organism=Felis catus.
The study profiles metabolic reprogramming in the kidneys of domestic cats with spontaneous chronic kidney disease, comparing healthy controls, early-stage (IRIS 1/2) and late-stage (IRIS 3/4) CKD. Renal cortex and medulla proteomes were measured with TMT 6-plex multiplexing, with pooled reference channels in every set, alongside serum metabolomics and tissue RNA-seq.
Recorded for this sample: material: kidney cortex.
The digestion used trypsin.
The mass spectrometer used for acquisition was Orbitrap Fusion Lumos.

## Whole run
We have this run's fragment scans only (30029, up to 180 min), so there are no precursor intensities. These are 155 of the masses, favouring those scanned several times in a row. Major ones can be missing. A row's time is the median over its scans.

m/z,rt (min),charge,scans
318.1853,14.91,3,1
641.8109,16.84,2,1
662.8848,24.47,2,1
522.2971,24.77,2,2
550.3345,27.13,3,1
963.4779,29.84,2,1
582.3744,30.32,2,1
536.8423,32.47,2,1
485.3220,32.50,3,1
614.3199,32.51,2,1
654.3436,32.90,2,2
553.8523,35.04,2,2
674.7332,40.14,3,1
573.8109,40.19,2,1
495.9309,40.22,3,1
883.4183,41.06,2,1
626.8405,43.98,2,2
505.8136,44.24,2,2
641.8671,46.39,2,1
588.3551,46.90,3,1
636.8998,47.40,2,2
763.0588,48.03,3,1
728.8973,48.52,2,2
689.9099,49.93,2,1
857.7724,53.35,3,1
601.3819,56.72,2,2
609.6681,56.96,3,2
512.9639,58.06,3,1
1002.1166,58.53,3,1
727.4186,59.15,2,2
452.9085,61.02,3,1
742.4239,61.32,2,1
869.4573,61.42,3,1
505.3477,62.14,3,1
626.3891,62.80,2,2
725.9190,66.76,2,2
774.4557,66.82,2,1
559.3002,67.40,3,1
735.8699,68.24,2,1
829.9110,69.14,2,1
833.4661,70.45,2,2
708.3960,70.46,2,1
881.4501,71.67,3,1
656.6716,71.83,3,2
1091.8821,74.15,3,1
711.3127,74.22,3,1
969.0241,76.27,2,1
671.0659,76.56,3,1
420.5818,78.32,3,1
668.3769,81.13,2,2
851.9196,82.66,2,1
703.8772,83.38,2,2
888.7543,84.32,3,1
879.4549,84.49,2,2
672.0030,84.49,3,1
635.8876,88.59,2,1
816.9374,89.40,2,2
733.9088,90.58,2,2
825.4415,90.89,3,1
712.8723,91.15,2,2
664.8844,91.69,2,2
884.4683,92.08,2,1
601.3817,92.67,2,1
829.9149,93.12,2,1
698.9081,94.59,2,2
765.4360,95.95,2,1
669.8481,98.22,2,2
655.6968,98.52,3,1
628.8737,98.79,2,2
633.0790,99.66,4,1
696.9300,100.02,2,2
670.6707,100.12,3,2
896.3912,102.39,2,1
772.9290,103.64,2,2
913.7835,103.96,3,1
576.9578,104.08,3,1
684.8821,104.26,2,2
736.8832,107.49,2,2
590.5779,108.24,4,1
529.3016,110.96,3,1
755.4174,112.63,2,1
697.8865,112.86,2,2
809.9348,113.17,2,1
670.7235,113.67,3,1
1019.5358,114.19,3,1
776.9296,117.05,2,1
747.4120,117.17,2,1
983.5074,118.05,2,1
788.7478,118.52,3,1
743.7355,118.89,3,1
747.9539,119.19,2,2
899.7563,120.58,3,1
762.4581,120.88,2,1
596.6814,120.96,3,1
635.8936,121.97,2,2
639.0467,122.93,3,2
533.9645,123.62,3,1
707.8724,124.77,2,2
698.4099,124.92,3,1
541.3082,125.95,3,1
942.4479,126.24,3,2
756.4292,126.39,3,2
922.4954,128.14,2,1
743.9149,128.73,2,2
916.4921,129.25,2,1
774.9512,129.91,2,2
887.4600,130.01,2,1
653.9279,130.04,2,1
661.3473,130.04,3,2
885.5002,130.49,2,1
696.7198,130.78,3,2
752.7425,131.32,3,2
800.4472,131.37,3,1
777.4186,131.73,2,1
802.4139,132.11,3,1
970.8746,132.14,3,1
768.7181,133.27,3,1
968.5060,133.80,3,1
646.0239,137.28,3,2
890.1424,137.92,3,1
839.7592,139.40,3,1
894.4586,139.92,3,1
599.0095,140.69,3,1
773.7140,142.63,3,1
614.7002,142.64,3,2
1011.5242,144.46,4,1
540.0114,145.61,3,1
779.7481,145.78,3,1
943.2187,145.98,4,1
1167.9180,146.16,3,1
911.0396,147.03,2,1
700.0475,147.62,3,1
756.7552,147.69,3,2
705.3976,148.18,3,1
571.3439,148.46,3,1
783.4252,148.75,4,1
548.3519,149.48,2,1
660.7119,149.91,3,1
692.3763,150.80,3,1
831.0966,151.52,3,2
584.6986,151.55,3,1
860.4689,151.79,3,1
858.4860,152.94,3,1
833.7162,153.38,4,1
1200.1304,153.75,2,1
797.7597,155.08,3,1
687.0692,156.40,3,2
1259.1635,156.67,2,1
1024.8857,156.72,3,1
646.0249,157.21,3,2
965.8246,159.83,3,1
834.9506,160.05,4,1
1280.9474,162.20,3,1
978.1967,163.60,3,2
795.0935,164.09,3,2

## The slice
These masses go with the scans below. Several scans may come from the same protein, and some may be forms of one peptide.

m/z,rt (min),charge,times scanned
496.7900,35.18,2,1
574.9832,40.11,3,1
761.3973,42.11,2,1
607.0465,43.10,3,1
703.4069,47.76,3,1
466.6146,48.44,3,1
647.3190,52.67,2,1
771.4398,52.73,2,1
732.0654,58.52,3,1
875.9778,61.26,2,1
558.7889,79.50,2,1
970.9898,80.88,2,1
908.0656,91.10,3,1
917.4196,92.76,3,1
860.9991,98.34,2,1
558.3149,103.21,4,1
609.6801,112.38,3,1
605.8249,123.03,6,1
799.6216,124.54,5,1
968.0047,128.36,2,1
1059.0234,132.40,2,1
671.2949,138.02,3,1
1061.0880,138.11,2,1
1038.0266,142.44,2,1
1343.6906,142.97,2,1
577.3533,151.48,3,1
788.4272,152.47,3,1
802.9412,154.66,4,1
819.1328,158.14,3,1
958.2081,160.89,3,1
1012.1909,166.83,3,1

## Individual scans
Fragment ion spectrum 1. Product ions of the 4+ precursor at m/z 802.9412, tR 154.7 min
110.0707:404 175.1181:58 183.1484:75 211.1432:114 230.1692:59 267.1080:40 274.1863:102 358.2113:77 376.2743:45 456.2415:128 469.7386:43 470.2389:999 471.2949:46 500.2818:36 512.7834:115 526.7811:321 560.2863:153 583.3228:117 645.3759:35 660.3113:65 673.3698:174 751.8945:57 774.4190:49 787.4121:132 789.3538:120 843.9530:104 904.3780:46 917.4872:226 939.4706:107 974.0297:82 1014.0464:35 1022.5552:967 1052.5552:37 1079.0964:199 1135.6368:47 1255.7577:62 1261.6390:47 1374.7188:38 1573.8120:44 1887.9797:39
Ion assignments: 110.0707 = immonium H, 175.1181 = y1, 183.1484 = int. LP-28, 211.1432 = int. LP, 230.1692 = intact tag, 267.1080 = int. EH, 274.1863 = y2, 358.2113 = int. PLF, 470.2389 = b6^2, 471.2949 = int. LPLF, 500.2818 = y4, 526.7811 = b7^2, 560.2863 = b3, 583.3228 = b8^2, 645.3759 = a4, 660.3113 = y5, 673.3698 = b4, 751.8945 = y10^2, 787.4121 = y11^2, 789.3538 = y6, 843.9530 = y12^2, 904.3780 = y7, 917.4872 = y13^2, 939.4706 = b6, 974.0297 = y14^2, 1014.0464 = y15-17^2, 1022.5552 = y15^2, 1052.5552 = b7, 1079.0964 = y16^2, 1135.6368 = y17^2, 1261.6390 = y8, 1374.7188 = y9, 1573.8120 = y11
Likeliest peptide: (+229.16)-DNTIEHLLPLFLAQLK(+229.16)DEC(+57.02)PEVR (99%)
Protein: Protein phosphatase 2 scaffold subunit Aalpha (PPP2R1A, A0ABI8AHM3)

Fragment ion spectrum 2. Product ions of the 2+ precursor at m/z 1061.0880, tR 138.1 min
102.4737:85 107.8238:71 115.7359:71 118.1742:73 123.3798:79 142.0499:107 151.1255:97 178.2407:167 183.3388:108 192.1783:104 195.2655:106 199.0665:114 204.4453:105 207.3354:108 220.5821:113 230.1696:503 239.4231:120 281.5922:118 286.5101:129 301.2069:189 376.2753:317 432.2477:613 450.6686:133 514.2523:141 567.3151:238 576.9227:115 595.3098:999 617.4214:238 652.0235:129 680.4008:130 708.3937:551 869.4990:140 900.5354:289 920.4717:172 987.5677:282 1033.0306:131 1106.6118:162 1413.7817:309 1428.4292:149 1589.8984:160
Ion assignments: 230.1696 = intact tag, 301.2069 = b1, 376.2753 = y1, 432.2477 = b2, 514.2523 = int. PDTLS, 567.3151 = a3, 595.3098 = b3, 617.4214 = y3, 680.4008 = a4, 708.3937 = b4, 900.5354 = y6, 920.4717 = b6, 987.5677 = y7, 1413.7817 = y11
Likeliest peptide: (+229.16)-AMYLPDTLSPADQLK(+229.16) (99%)
Protein: Mitochondrial proton/calcium exchanger protein (LETM1, A0ABI7YK53)

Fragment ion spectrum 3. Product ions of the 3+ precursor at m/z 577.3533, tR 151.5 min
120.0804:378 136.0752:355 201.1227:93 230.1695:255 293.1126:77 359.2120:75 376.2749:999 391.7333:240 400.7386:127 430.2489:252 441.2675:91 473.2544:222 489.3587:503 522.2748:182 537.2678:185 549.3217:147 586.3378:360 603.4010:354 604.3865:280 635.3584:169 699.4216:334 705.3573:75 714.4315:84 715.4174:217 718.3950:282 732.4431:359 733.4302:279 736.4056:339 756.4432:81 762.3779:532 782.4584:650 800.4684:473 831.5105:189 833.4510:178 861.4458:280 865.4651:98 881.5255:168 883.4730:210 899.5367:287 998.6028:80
Ion assignments: 201.1227 = int. TV, 230.1695 = intact tag, 376.2749 = y1, 473.2544 = b2, 489.3587 = y2, 586.3378 = b3, 603.4010 = y3, 699.4216 = b4, 714.4315 = y4-18, 715.4174 = y4-17, 732.4431 = y4, 782.4584 = b5-18, 800.4684 = b5, 831.5105 = y5, 881.5255 = b6-18, 899.5367 = b6, 998.6028 = b7
Likeliest peptide: (+229.16)-QDLLTVVENLK(+229.16) (99%)
Protein: Serpin domain-containing protein (SERPING1, A0ABI7Y7Z6)

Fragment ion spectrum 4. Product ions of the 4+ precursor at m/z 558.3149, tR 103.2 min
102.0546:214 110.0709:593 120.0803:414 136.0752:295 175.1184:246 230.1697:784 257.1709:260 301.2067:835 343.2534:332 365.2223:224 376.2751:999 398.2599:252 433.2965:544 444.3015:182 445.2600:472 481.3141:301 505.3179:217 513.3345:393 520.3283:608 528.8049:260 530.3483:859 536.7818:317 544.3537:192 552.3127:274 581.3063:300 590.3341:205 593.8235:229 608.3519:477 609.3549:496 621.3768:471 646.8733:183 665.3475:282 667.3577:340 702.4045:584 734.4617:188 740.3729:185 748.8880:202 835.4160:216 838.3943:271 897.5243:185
Ion assignments: 102.0546 = immonium E, 110.0709 = immonium H, 120.0803 = immonium F, 136.0752 = immonium Y, 230.1697 = intact tag, 301.2067 = b1, 376.2751 = y1, 398.2599 = b2, 433.2965 = y2, 520.3283 = y3, 593.8235 = b9^2, 609.3549 = b4, 621.3768 = y4, 667.3577 = b10^2, 734.4617 = y5, 740.3729 = b11-17^2, 748.8880 = b11^2, 897.5243 = y6
Likeliest peptide: (+229.16)-APPNPTLEHFYLTSGK(+229.16) (99%)
Protein: Ceramide synthase 2 (CERS2, A0ABI7ZZI1)

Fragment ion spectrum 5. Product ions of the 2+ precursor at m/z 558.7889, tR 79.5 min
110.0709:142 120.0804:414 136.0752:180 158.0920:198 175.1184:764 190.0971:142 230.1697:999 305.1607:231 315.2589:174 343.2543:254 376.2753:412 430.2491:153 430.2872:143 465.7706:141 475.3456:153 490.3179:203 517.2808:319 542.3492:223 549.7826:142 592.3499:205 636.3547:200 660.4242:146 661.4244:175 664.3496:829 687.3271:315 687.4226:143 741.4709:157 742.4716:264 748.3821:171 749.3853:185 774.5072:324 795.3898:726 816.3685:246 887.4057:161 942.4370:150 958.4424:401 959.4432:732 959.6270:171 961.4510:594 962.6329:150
Ion assignments: 120.0804 = immonium F, 158.0920 = y1-17, 175.1184 = y1, 230.1697 = intact tag, 305.1607 = y2-17, 430.2491 = b2, 517.2808 = b3, 549.7826 = p-18^2, 636.3547 = a4, 664.3496 = b4, 687.3271 = y5, 795.3898 = b5, 816.3685 = y6
Likeliest peptide: (+229.16)-AESFMFR (99%)
Protein: S-methyl-5'-thioadenosine phosphorylase (MTAP, A0ABI7Y5T0)

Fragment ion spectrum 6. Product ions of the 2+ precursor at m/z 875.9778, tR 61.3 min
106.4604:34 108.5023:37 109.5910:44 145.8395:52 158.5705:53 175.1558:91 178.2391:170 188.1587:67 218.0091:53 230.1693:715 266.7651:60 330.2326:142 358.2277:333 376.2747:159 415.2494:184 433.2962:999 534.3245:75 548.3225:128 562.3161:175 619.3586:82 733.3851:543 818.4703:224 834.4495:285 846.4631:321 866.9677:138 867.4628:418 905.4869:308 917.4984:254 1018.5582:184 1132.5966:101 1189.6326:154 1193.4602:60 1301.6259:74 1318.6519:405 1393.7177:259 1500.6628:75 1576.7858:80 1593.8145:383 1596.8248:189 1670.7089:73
Ion assignments: 230.1693 = intact tag, 330.2326 = a1, 358.2277 = b1, 376.2747 = y1, 415.2494 = b2, 433.2962 = y2, 534.3245 = a3, 548.3225 = y3, 562.3161 = b3, 619.3586 = y4, 733.3851 = b5, 818.4703 = a6, 834.4495 = y6, 846.4631 = b6, 866.9677 = p-18^2, 867.4628 = p-17^2, 905.4869 = y7, 917.4984 = b7, 1018.5582 = b8, 1132.5966 = b9, 1189.6326 = y10, 1301.6259 = b11-17, 1318.6519 = b11, 1393.7177 = y12
Likeliest peptide: (+229.16)-QGFGNIATNADGK(+229.16) (99%)
Protein: Fibrinogen beta chain (FGB, A0ABI7Z0Z5)

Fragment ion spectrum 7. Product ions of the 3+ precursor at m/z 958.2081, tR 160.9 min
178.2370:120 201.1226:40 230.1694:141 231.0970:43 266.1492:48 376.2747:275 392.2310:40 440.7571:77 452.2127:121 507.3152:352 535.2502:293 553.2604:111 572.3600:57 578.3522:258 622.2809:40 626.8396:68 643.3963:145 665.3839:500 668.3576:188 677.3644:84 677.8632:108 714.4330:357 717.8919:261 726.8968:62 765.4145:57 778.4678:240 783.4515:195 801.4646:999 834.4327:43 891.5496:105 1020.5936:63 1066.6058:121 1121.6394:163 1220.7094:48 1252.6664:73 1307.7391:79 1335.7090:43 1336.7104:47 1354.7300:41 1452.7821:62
Ion assignments: 201.1226 = int. TV, 230.1694 = intact tag, 231.0970 = int. ET, 266.1492 = int. PPA, 376.2747 = y1, 452.2127 = int. PPAGE, 507.3152 = y2, 553.2604 = int. PPAGET, 572.3600 = b4, 578.3522 = y3, 643.3963 = b5, 665.3839 = y4, 714.4330 = b6, 778.4678 = y5, 783.4515 = b7-18, 801.4646 = b7, 891.5496 = y6, 1020.5936 = y7, 1066.6058 = b10, 1121.6394 = y8, 1220.7094 = y9, 1252.6664 = b12, 1307.7391 = y10, 1335.7090 = b13-18, 1336.7104 = b13-18 M+1, 1452.7821 = b14
Likeliest peptide: (+229.16)-LGTAAASPPAGETVISVTELISAMK(+229.16) (99%)
Protein: Mitochondrial proton/calcium exchanger protein (LETM1, A0ABI7YK53)

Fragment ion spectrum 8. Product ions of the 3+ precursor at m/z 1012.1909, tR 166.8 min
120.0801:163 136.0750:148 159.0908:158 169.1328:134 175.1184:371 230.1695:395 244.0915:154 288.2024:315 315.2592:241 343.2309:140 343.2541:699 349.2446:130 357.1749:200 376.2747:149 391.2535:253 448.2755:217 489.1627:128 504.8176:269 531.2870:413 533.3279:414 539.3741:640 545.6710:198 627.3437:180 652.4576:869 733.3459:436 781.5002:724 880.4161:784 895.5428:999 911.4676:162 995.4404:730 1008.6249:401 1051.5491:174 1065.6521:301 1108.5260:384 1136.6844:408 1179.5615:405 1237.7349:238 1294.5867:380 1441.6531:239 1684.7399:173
Ion assignments: 120.0801 = immonium F, 175.1184 = y1, 230.1695 = intact tag, 244.0915 = int. EN, 288.2024 = y2, 315.2592 = a1, 343.2541 = b1, 357.1749 = int. IEN, 531.2870 = y4, 539.3741 = b3, 652.4576 = b4, 733.3459 = y6, 781.5002 = b5, 880.4161 = y7, 895.5428 = b6, 995.4404 = y8, 1008.6249 = b7, 1065.6521 = b8, 1108.5260 = y9, 1136.6844 = b9, 1179.5615 = y10, 1237.7349 = b10, 1294.5867 = y11, 1441.6531 = y12, 1684.7399 = y14
Likeliest peptide: (+229.16)-IPVIENLGATLDQFDAIDFSDNEIR (99%)
Protein: U2A'/phosphoprotein 32 family A C-terminal domain-containing protein (SNRPA1, A0ABI7WF99)

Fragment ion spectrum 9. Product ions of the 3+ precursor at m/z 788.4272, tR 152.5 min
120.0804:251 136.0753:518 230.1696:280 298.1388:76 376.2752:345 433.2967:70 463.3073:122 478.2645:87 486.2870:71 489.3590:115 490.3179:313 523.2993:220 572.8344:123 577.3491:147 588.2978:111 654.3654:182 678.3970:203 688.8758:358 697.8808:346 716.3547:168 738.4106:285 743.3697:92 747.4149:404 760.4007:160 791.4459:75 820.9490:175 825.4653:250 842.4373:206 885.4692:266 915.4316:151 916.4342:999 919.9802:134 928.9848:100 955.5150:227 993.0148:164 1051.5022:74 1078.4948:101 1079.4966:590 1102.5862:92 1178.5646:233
Ion assignments: 120.0804 = immonium F, 230.1696 = intact tag, 376.2752 = y1, 433.2967 = y2, 486.2870 = b3, 490.3179 = y3, 743.3697 = b5, 791.4459 = y6, 842.4373 = b6, 955.5150 = b7, 1102.5862 = b8
Likeliest peptide: (+229.16)-ANAPC(+57.02)VIFIDELDSVGGK(+229.16) (98%)
Protein: AAA+ ATPase domain-containing protein (YME1L1, A0ABI7YY45)

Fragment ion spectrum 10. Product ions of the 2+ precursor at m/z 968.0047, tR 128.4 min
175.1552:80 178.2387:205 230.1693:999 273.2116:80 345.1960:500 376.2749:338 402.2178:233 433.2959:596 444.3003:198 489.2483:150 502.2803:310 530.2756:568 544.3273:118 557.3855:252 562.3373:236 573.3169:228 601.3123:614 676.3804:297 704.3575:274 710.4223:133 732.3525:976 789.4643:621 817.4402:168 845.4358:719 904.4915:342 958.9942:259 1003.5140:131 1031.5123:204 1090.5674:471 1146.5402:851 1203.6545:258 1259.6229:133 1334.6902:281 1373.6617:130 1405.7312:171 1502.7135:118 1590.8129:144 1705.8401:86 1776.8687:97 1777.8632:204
Ion assignments: 230.1693 = intact tag, 345.1960 = b1, 376.2749 = y1, 402.2178 = b2, 433.2959 = y2, 502.2803 = a3, 530.2756 = b3, 544.3273 = y3-18, 562.3373 = y3, 573.3169 = a4, 601.3123 = b4, 676.3804 = y4, 704.3575 = a5, 732.3525 = b5, 789.4643 = y5, 817.4402 = a6, 845.4358 = b6, 904.4915 = y6, 958.9942 = p-18^2, 1003.5140 = a7, 1031.5123 = b7, 1090.5674 = y7, 1146.5402 = b8, 1203.6545 = y8, 1259.6229 = b9, 1334.6902 = y9, 1373.6617 = b10, 1405.7312 = y10, 1502.7135 = b11, 1590.8129 = y12
Likeliest peptide: (+229.16)-DGQAMLWDLNEGK(+229.16) (99%)
Protein: Small ribosomal subunit protein RACK1 (RACK1, A0ABI7Z9T3)

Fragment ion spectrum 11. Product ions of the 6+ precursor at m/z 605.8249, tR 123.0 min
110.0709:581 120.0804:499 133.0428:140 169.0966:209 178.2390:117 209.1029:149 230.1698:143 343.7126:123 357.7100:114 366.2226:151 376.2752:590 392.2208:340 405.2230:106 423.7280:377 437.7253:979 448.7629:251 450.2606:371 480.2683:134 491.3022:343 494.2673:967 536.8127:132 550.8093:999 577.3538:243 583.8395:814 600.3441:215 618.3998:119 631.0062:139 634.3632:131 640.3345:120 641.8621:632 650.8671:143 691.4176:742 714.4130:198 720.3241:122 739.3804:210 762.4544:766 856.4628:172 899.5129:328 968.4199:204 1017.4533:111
Ion assignments: 110.0709 = immonium H, 120.0804 = immonium F, 133.0428 = immonium C(cam), 169.0966 = int. PA, 209.1029 = int. HA, 230.1698 = intact tag, 357.7100 = b4^2, 376.2752 = y1, 405.2230 = int. PAVH, 437.7253 = b5^2, 450.2606 = y6^2, 491.3022 = y2, 494.2673 = b6^2, 550.8093 = b7^2, 577.3538 = b3, 583.8395 = y9^2, 600.3441 = b8^2, 634.3632 = y10^2, 640.3345 = b14^3, 641.8621 = b9-18^2, 650.8671 = b9^2, 691.4176 = y4, 714.4130 = b4, 739.3804 = b17^3, 762.4544 = y5, 856.4628 = y14^2, 899.5129 = y6
Likeliest peptide: (+229.16)-FLSHC(+57.02)LLVTLAC(+57.02)HHPAEFTPAVHASLDK(+229.16) (99%)
Protein: Hemoglobin subunit alpha (HBA, P07405) (or a close relative)

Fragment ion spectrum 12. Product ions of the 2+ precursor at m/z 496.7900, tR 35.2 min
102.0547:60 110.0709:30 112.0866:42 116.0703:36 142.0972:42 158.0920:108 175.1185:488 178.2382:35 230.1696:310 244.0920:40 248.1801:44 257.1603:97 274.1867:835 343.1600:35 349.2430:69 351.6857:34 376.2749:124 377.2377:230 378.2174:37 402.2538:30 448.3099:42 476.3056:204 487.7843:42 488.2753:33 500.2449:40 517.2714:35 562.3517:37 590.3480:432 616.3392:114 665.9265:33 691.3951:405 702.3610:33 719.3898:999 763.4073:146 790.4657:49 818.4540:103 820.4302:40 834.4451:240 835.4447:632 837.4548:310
Ion assignments: no assignments
Likeliest peptide: unidentified

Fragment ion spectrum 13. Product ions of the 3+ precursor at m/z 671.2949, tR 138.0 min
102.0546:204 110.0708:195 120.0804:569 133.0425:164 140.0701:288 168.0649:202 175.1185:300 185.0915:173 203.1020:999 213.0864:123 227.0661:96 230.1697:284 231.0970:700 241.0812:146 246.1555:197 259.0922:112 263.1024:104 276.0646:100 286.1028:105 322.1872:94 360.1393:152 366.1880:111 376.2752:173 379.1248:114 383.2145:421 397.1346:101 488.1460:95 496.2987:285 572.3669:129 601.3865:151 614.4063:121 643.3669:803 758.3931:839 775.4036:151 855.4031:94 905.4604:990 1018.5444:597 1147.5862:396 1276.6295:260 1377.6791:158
Ion assignments: no assignments
Likeliest peptide: unknown

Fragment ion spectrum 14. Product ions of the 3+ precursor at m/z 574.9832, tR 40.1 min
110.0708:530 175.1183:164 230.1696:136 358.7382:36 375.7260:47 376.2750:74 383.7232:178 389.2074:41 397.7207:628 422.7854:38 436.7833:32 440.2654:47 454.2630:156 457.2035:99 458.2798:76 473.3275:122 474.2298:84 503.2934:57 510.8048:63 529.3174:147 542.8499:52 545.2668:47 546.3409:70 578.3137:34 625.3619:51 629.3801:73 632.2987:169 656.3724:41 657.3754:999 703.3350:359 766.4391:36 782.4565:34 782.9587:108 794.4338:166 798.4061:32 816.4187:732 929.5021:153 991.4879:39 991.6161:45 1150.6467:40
Ion assignments: 110.0708 = immonium H, 175.1183 = y1, 230.1696 = intact tag, 389.2074 = b5-17^2, 397.7207 = b5^2, 440.2654 = b2-18, 454.2630 = b6^2, 457.2035 = y4-17, 458.2798 = b2, 474.2298 = y4, 510.8048 = b7^2, 529.3174 = b3, 545.2668 = y5, 625.3619 = b10^2, 629.3801 = a4, 632.2987 = y6, 657.3754 = b4, 703.3350 = y7, 766.4391 = a5, 794.4338 = b5, 798.4061 = y8-18, 816.4187 = y8, 929.5021 = y9
Likeliest peptide: (+229.16)-VEAQHILASAPSDR (99%)
Protein: Pyrroline-5-carboxylate reductase (PYCR3, A0ABI7VU80)

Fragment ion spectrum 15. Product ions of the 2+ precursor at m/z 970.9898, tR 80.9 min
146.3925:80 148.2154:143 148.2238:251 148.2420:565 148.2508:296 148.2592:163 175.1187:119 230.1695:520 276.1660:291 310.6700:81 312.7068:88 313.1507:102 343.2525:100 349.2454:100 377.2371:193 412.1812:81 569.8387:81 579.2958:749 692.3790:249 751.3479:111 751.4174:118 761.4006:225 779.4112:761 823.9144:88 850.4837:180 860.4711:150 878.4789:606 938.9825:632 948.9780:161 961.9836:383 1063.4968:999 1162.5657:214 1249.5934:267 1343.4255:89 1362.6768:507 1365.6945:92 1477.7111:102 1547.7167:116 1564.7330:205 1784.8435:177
Ion assignments: 175.1187 = y1, 230.1695 = intact tag, 276.1660 = y2, 313.1507 = int. PSQ, 349.2454 = a1, 377.2371 = b1, 579.2958 = b3, 692.3790 = b4, 751.3479 = y7, 751.4174 = a5, 761.4006 = b5-18, 779.4112 = b5, 850.4837 = a6, 860.4711 = b6-18, 878.4789 = b6, 961.9836 = p-18^2, 1063.4968 = y10, 1162.5657 = y11, 1249.5934 = y12, 1362.6768 = y13, 1477.7111 = y14, 1547.7167 = y15-17, 1564.7330 = y15
Likeliest peptide: (+229.16)-FSDLSVPSQSSTAETR (99%)
Protein: Serpin domain-containing protein (SERPING1, A0ABI7Y7Z6)

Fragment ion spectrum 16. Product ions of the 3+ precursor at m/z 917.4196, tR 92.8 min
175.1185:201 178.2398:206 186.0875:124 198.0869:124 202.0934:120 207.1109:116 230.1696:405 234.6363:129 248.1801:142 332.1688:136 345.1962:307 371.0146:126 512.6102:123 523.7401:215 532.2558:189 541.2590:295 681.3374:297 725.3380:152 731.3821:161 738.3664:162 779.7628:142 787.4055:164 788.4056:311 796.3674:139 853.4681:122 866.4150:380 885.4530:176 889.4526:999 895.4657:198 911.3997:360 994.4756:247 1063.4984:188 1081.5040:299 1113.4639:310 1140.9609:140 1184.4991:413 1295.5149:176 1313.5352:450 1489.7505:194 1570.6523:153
Ion assignments: 175.1185 = y1, 186.0875 = int. GQ, 230.1696 = intact tag, 681.3374 = b5, 725.3380 = y5, 738.3664 = b6, 796.3674 = y6, 866.4150 = b7, 911.3997 = y7, 994.4756 = b8, 1063.4984 = b9-18, 1081.5040 = b9, 1113.4639 = y9, 1184.4991 = y10, 1295.5149 = y11-18, 1313.5352 = y11, 1570.6523 = y14
Likeliest peptide: (+229.16)-YGSGSGQQSVTGVEASDDANSYWR (99%)
Protein: MIR domain-containing protein (SDF2L1, A0ABI8AK95)

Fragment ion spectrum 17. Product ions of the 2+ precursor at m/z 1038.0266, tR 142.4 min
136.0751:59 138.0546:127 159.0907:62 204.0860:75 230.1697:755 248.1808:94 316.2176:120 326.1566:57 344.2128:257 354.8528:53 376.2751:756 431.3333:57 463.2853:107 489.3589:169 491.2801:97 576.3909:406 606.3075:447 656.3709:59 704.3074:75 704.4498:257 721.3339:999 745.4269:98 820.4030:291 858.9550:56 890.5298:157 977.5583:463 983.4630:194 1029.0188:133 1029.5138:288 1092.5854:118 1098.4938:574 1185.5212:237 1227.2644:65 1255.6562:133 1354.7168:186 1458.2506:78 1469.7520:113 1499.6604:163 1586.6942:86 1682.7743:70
Ion assignments: 136.0751 = immonium Y, 159.0907 = immonium W, 230.1697 = intact tag, 316.2176 = a1, 344.2128 = b1, 376.2751 = y1, 463.2853 = a2, 489.3589 = y2, 491.2801 = b2, 576.3909 = y3, 606.3075 = b3, 704.3074 = b4-17, 704.4498 = y4, 721.3339 = b4, 820.4030 = b5, 890.5298 = y5, 977.5583 = y6, 983.4630 = b6, 1029.0188 = p-18^2, 1029.5138 = p-17^2, 1092.5854 = y7, 1098.4938 = b7, 1185.5212 = b8, 1255.6562 = y8, 1354.7168 = y9, 1469.7520 = y10, 1499.6604 = b10, 1586.6942 = b11
Likeliest peptide: (+229.16)-NFDDVYDSWQSIK(+229.16) (99%)
Protein: Alpha-galactosidase (GLA, A0ABI7Y955)

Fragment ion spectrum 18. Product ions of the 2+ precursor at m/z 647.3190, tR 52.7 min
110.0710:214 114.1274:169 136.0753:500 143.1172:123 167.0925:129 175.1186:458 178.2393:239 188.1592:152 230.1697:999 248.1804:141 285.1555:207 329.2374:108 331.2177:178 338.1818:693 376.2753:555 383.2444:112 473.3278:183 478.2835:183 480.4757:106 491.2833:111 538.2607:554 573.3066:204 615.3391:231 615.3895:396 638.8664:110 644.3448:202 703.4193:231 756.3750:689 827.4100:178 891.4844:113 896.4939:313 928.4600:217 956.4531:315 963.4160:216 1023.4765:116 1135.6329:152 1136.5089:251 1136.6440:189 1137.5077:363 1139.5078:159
Ion assignments: 136.0753 = immonium Y, 175.1186 = y1, 230.1697 = intact tag, 331.2177 = b1, 338.1818 = y2, 478.2835 = b2, 538.2607 = y4, 756.3750 = b4, 827.4100 = b5, 928.4600 = a6, 956.4531 = b6, 963.4160 = y7
Likeliest peptide: (+229.16)-TFYDAEYR (99%)
Protein: Kallikrein B1 (KLKB1, A0ABI7X684)

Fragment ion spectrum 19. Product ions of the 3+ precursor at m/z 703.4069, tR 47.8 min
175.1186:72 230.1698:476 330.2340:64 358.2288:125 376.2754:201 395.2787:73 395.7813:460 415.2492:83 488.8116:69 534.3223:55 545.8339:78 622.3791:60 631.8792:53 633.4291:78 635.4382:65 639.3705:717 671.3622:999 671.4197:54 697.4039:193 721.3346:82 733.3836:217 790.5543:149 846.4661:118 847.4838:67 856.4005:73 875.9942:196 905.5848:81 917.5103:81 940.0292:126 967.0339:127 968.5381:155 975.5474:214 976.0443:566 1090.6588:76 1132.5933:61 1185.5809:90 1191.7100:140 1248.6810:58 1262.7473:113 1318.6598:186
Against scan 6, this peptide measures about 357.26 Da heavier. Recurring here: scan 6's b1, b2, b5, b6, b7, b9, b11 and y1. Shifted by that mass: scan 6's y2 to 790.5543 (y3 here), y3 to 905.5848 (y4 here), y6 to 1191.7100 (y7 here), y7 to 1262.7473 (y8 here).
Ion assignments: 230.1698 = intact tag, 330.2340 = a1, 358.2288 = b1, 376.2754 = y1, 395.7813 = y3^2, 415.2492 = b2, 488.8116 = y5^2, 534.3223 = a3, 545.8339 = y6^2, 631.8792 = y8^2, 697.4039 = p-18^3, 733.3836 = b5, 790.5543 = y3, 846.4661 = b6, 847.4838 = y12^2, 875.9942 = y13^2, 905.5848 = y4, 917.5103 = b7, 1090.6588 = y6, 1132.5933 = b9, 1191.7100 = y7, 1262.7473 = y8, 1318.6598 = b11
Likeliest peptide: (+229.16)-QGFGNIATNADGK(+229.16)K(+229.16) (99%)
Protein: Fibrinogen beta chain (FGB, A0ABI7Z0Z5)

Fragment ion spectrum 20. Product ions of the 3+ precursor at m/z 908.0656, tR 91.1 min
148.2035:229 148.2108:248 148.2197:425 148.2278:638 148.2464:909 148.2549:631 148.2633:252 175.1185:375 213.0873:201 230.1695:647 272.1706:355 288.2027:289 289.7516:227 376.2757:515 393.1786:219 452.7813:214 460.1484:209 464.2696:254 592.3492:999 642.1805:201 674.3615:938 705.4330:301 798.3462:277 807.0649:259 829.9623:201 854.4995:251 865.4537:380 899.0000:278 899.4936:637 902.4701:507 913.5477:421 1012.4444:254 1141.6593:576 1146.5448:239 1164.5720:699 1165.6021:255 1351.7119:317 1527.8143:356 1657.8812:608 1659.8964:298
Ion assignments: 230.1695 = intact tag, 376.2757 = y1, 460.1484 = int. PDSC(+57.02), 592.3492 = y3, 705.4330 = y4, 798.3462 = b4, 865.4537 = y5, 1012.4444 = b6, 1164.5720 = y8
Likeliest peptide: (+229.16)-FM(+15.99)C(+57.02)NVDC(+57.02)QEEPDSC(+57.02)ISEK(+229.16) (90%)
Protein: Alpha-galactosidase (GLA, A0ABI7Y955)

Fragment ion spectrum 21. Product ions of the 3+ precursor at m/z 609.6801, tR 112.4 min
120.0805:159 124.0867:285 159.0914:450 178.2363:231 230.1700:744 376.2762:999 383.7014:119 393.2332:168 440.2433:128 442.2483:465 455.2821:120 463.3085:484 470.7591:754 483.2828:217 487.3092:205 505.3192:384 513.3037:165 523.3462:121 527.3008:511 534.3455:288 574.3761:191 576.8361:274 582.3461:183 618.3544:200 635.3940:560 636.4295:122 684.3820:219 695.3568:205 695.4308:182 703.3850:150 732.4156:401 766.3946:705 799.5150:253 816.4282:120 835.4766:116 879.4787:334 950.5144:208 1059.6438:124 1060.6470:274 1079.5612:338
Ion assignments: 230.1700 = intact tag, 376.2762 = y1, 463.3085 = y2, 534.3455 = y3, 635.3940 = y4, 695.3568 = b5, 766.3946 = b6, 879.4787 = b7, 950.5144 = b8, 1079.5612 = b9
Likeliest peptide: (+229.16)-TGSYGALAEITASK(+229.16) (99%)
Protein: Protein phosphatase 1 regulatory subunit (PPP1R12A, A0ABI7X415)

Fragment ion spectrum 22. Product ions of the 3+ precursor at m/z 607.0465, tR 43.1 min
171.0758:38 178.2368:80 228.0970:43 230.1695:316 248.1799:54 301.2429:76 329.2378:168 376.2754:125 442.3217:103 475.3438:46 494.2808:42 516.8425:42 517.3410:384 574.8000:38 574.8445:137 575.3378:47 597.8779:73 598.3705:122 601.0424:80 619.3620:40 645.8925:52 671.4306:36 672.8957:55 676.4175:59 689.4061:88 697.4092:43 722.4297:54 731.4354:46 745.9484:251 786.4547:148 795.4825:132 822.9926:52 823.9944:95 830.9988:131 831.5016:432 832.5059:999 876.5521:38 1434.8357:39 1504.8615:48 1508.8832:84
Ion assignments: 230.1695 = intact tag, 301.2429 = a1, 329.2378 = b1, 376.2754 = y1, 442.3217 = b2, 475.3438 = y2, 517.3410 = y5^2, 601.0424 = p-18^3, 645.8925 = y8^2, 671.4306 = b5, 672.8957 = b9^2, 676.4175 = y4, 689.4061 = y9^2, 722.4297 = b10^2, 745.9484 = y10^2, 786.4547 = b6
Likeliest peptide: (+229.16)-VLSAADK(+229.16)SNVK(+229.16) (99%)
Protein: Hemoglobin subunit alpha (HBA, P07405) (or a close relative)

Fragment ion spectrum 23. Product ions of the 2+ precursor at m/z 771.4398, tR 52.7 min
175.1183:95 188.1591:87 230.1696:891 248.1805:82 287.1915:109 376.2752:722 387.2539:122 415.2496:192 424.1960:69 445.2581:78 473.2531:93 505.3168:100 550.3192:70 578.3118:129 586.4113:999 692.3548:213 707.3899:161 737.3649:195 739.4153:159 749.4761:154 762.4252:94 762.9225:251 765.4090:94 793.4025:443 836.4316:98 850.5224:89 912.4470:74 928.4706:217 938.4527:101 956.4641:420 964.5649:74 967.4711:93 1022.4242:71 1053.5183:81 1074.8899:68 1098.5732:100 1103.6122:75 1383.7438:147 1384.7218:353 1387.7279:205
Ion assignments: 230.1696 = intact tag, 287.1915 = b1, 376.2752 = y1, 387.2539 = a2, 415.2496 = b2, 550.3192 = a3, 578.3118 = b3, 586.4113 = y3, 692.3548 = b4, 749.4761 = y4, 762.9225 = p-17^2, 765.4090 = a5, 793.4025 = b5, 850.5224 = y5, 928.4706 = a6, 938.4527 = b6-18, 956.4641 = b6, 964.5649 = y6, 1053.5183 = b7
Likeliest peptide: (+229.16)-GQYNTYPIK(+229.16) (99%)
Protein: Translocon Sec61/SecY plug domain-containing protein (SEC61A1, A0ABI7WS95)

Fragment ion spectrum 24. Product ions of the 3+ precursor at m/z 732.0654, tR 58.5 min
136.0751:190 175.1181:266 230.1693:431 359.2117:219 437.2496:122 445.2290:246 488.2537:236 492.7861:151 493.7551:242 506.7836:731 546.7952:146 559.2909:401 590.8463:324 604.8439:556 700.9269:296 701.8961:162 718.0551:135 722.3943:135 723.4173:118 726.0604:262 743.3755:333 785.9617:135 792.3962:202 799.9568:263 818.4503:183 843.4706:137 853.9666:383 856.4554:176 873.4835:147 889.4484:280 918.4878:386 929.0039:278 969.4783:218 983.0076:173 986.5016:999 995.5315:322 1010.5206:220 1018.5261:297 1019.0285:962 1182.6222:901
Ion assignments: 136.0751 = immonium Y, 175.1181 = y1, 230.1693 = intact tag, 359.2117 = b1, 445.2290 = y9^2, 488.2537 = b2, 493.7551 = y10^2, 506.7836 = b7^2, 546.7952 = b8-17^2, 559.2909 = b3, 604.8439 = b9^2, 701.8961 = b11^2, 726.0604 = p-18^3, 743.3755 = b5, 792.3962 = y8, 799.9568 = b13^2, 818.4503 = y16^2, 843.4706 = b14^2, 853.9666 = y17^2, 856.4554 = b6, 889.4484 = y9, 918.4878 = y18^2, 929.0039 = b17^2, 969.4783 = y10-17, 986.5016 = y10, 995.5315 = b7-17, 1182.6222 = y12
Likeliest peptide: (+229.16)-EEAPSLRPVPPPVSGGGYR (99%)
Protein: Fibrinogen beta chain (FGB, A0ABI7Z0Z5)

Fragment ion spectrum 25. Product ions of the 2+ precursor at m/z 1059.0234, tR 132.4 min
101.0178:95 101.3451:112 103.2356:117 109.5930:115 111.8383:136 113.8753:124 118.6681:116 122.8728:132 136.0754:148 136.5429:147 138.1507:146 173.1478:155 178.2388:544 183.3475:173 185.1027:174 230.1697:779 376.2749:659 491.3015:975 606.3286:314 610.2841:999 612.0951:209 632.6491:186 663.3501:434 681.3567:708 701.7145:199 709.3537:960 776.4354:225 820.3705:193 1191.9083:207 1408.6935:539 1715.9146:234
Ion assignments: 136.0754 = immonium Y, 230.1697 = intact tag, 376.2749 = y1, 491.3015 = y2, 606.3286 = y3, 610.2841 = b3, 663.3501 = y4, 681.3567 = a4, 709.3537 = b4, 776.4354 = y5, 1408.6935 = y10
Likeliest peptide: (+229.16)-YC(+57.02)GVPGEYWLGN(+0.98)DK(+229.16) (99%)
Protein: Fibrinogen beta chain (FGB, A0ABI7Z0Z5)

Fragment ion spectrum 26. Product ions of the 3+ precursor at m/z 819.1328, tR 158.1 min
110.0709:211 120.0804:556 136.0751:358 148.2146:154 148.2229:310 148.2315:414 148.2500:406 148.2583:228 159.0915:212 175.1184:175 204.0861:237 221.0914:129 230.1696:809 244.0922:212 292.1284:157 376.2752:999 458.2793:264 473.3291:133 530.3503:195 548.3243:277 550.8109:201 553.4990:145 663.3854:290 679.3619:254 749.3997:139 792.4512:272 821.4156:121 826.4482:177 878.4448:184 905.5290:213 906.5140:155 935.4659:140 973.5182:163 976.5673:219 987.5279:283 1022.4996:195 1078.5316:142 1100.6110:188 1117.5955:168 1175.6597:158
Ion assignments: 120.0804 = immonium F, 136.0751 = immonium Y, 230.1696 = intact tag, 376.2752 = y1, 663.3854 = y4, 792.4512 = y12^2, 826.4482 = y5, 973.5182 = y6, 987.5279 = b7, 1100.6110 = b8
Likeliest peptide: (+229.16)-IISSNQDLLAVVFYGTEK(+229.16) (90%)
Protein: Ku domain-containing protein (XRCC6, A0ABI7ZAQ7)

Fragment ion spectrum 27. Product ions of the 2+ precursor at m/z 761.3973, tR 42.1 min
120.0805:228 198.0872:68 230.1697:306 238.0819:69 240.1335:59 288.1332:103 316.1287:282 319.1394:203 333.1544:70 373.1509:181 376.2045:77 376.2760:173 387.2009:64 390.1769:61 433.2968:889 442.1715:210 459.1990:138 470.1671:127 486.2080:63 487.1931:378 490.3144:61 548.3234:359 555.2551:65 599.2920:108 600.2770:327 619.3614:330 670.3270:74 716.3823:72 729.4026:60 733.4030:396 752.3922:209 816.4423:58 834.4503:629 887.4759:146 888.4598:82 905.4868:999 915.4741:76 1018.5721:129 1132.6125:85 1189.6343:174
Compared with scan 6, the neutral mass is about 229.16 Da lighter. The peaks in common include that scan's y1, y2, y3, y4, y6, y7 and y10. Shifted by that mass: scan 6's b3 to 333.1544.
Ion assignments: 120.0805 = immonium F, 230.1697 = intact tag, 316.1287 = b3-17, 319.1394 = int. FGN, 333.1544 = b3, 373.1509 = b4-17, 376.2760 = y1, 390.1769 = b4, 433.2968 = y2, 486.2080 = b5-18, 487.1931 = b5-17, 548.3234 = y3, 599.2920 = b6-18, 600.2770 = b6-17, 619.3614 = y4, 670.3270 = b7-18, 716.3823 = y5-17, 733.4030 = y5, 752.3922 = p-18^2, 816.4423 = y6-18, 834.4503 = y6, 887.4759 = y7-18, 888.4598 = y7-17, 905.4868 = y7, 1018.5721 = y8, 1132.6125 = y9, 1189.6343 = y10
Likeliest peptide: QGFGNIATNADGK(+229.16) (99%)
Protein: Fibrinogen beta chain (FGB, A0ABI7Z0Z5)

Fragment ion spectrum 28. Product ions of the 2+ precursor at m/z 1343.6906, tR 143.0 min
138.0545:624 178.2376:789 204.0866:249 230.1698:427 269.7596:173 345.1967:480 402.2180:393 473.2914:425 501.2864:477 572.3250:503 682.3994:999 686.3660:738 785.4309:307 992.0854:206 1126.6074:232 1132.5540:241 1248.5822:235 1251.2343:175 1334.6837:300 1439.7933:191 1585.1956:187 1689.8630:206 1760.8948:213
Ion assignments: 230.1698 = intact tag, 345.1967 = b1, 402.2180 = b2, 473.2914 = a3, 501.2864 = b3, 572.3250 = b4, 682.3994 = y6, 686.3660 = b5, 785.4309 = b6, 1132.5540 = b9, 1334.6837 = p-17^2
Likeliest peptide: (+229.16)-DGVANVSMEDSLIALSGDHSIIGR with an M+1 precursor (90%)
Protein: Superoxide dismutase [Cu-Zn] (A0ABI7XFM9)

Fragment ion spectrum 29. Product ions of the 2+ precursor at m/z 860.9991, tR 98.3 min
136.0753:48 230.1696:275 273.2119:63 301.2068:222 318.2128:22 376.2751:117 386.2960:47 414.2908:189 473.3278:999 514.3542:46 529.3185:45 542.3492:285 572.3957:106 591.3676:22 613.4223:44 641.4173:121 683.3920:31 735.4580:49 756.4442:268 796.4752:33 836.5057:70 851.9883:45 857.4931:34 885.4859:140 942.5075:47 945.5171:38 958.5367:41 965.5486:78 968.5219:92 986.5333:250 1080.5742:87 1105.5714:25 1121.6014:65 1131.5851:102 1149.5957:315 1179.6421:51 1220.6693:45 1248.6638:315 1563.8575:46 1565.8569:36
Ion assignments: no assignments
Likeliest peptide: none found

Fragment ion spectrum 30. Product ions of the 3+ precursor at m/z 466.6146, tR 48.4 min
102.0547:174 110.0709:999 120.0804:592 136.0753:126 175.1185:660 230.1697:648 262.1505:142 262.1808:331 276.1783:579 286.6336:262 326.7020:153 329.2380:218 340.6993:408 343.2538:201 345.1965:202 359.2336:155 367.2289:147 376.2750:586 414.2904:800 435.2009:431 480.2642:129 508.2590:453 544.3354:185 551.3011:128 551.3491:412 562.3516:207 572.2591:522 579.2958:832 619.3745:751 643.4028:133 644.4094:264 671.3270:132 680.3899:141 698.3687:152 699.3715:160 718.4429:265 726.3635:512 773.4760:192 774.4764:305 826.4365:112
Ion assignments: 102.0547 = immonium E, 110.0709 = immonium H, 230.1697 = intact tag, 276.1783 = b3^2, 340.6993 = b4^2, 343.2538 = b1, 376.2750 = y1, 414.2904 = b2, 551.3491 = b3, 562.3516 = y2, 619.3745 = y3, 680.3899 = b4, 718.4429 = y4
Likeliest peptide: (+229.16)-LAHEVGWK(+229.16) (99%)
Protein: 60S ribosomal protein L13a (SMIM15, A0ABI7ZBJ2)

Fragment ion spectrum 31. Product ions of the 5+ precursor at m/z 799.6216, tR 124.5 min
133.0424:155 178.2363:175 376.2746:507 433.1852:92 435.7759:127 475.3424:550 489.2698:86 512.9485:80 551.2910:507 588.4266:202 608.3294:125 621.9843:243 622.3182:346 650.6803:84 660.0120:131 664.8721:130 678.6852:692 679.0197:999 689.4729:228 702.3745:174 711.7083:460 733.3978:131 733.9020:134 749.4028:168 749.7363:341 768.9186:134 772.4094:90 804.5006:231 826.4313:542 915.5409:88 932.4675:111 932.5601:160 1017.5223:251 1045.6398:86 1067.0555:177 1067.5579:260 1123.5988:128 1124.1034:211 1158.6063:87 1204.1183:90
Ion assignments: 133.0424 = immonium C(cam), 376.2746 = y1, 435.7759 = b4^2, 475.3424 = y2, 489.2698 = b10^3, 512.9485 = b11^3, 551.2910 = b12^3, 588.4266 = y3, 608.3294 = b8^2, 621.9843 = b14^3, 622.3182 = b14^3 M+1, 664.8721 = b9^2, 678.6852 = b16^3, 679.0197 = b16^3 M+1, 689.4729 = y4, 711.7083 = b17^3, 733.3978 = b10^2, 733.9020 = b10^2 M+1, 749.4028 = b18^3, 749.7363 = b18^3 M+1, 768.9186 = b11^2, 804.5006 = y5, 826.4313 = b12^2, 932.4675 = b14^2, 932.5601 = y6, 1017.5223 = b16^2, 1045.6398 = y7, 1067.0555 = b17^2, 1067.5579 = b17^2 M+1, 1123.5988 = b18^2, 1124.1034 = b18^2 M+1
Likeliest peptide: (+229.16)-K(+229.16)APDAGGC(+57.02)LHADPDLGVLC(+57.02)PTGC(+57.02)QLQDTLVK(+229.16) (99%)
Protein: Fibrinogen beta chain (FGB, A0ABI7Z0Z5)

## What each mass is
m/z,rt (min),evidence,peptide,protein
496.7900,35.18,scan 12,no label,-
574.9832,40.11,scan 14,(+229.16)-VEAQHILASAPSDR,PYCR3
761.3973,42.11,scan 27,QGFGNIATNADGK(+229.16),FGB
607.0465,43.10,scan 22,(+229.16)-VLSAADK(+229.16)SNVK(+229.16),HBA (or a close relative)
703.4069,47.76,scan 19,(+229.16)-QGFGNIATNADGK(+229.16)K(+229.16),FGB
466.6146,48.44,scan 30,(+229.16)-LAHEVGWK(+229.16),SMIM15
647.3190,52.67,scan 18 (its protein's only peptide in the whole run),(+229.16)-TFYDAEYR,KLKB1 (rests on one peptide)
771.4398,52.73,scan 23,(+229.16)-GQYNTYPIK(+229.16),SEC61A1
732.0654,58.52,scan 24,(+229.16)-EEAPSLRPVPPPVSGGGYR,FGB
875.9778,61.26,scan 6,(+229.16)-QGFGNIATNADGK(+229.16),FGB
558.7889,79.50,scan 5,(+229.16)-AESFMFR,MTAP
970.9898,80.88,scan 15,(+229.16)-FSDLSVPSQSSTAETR,SERPING1
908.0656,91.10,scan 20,(+229.16)-FM(+15.99)C(+57.02)NVDC(+57.02)QEEPDSC(+57.02)ISEK(+229.16),GLA
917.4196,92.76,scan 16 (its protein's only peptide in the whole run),(+229.16)-YGSGSGQQSVTGVEASDDANSYWR,SDF2L1 (rests on one peptide)
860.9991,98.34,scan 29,no label,-
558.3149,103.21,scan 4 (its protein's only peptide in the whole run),(+229.16)-APPNPTLEHFYLTSGK(+229.16),CERS2 (rests on one peptide)
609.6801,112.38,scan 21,(+229.16)-TGSYGALAEITASK(+229.16),PPP1R12A
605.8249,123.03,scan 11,(+229.16)-FLSHC(+57.02)LLVTLAC(+57.02)HHPAEFTPAVHASLDK(+229.16),HBA (or a close relative)
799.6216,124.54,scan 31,(+229.16)-K(+229.16)APDAGGC(+57.02)LHADPDLGVLC(+57.02)PTGC(+57.02)QLQDTLVK(+229.16),FGB
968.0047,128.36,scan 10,(+229.16)-DGQAMLWDLNEGK(+229.16),RACK1
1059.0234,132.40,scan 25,(+229.16)-YC(+57.02)GVPGEYWLGN(+0.98)DK(+229.16),FGB
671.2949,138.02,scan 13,no label,-
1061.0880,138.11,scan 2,(+229.16)-AMYLPDTLSPADQLK(+229.16),LETM1
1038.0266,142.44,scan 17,(+229.16)-NFDDVYDSWQSIK(+229.16),GLA
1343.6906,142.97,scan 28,(+229.16)-DGVANVSMEDSLIALSGDHSIIGR with an M+1 precursor,Superoxide dismutase [Cu-Zn] (A0ABI7XFM9)
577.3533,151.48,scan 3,(+229.16)-QDLLTVVENLK(+229.16),SERPING1
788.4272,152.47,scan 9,(+229.16)-ANAPC(+57.02)VIFIDELDSVGGK(+229.16),YME1L1
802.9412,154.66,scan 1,(+229.16)-DNTIEHLLPLFLAQLK(+229.16)DEC(+57.02)PEVR,PPP2R1A
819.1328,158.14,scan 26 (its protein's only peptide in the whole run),(+229.16)-IISSNQDLLAVVFYGTEK(+229.16),XRCC6 (rests on one peptide)
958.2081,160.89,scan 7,(+229.16)-LGTAAASPPAGETVISVTELISAMK(+229.16),LETM1
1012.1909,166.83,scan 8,(+229.16)-IPVIENLGATLDQFDAIDFSDNEIR,SNRPA1

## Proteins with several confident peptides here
- Scans 2 and 7: 2 peptides of Mitochondrial proton/calcium exchanger protein (LETM1, A0ABI7YK53). These scans cover residues 419-433 and 634-658 of its 805 residues.
- Scans 3 and 15: 2 peptides of Serpin domain-containing protein (SERPING1, A0ABI7Y7Z6). These scans cover residues 22-37 and 419-429 of its 512 residues.
- Scans 6, 19, 24, 25, 27 and 31: 5 peptides of Fibrinogen beta chain (FGB, A0ABI7Z0Z5). These scans cover residues 94-112, 128-158 and 341-368 of its 531 residues.
- Scans 11 and 22: 2 peptides of Hemoglobin subunit alpha (HBA, P07405). These scans cover residues 1-11 and 100-127 of its 141 residues.
- Scans 17 and 20: 2 peptides of Alpha-galactosidase (GLA, A0ABI7Y955). These scans cover residues 55-72 and 233-245 of its 425 residues.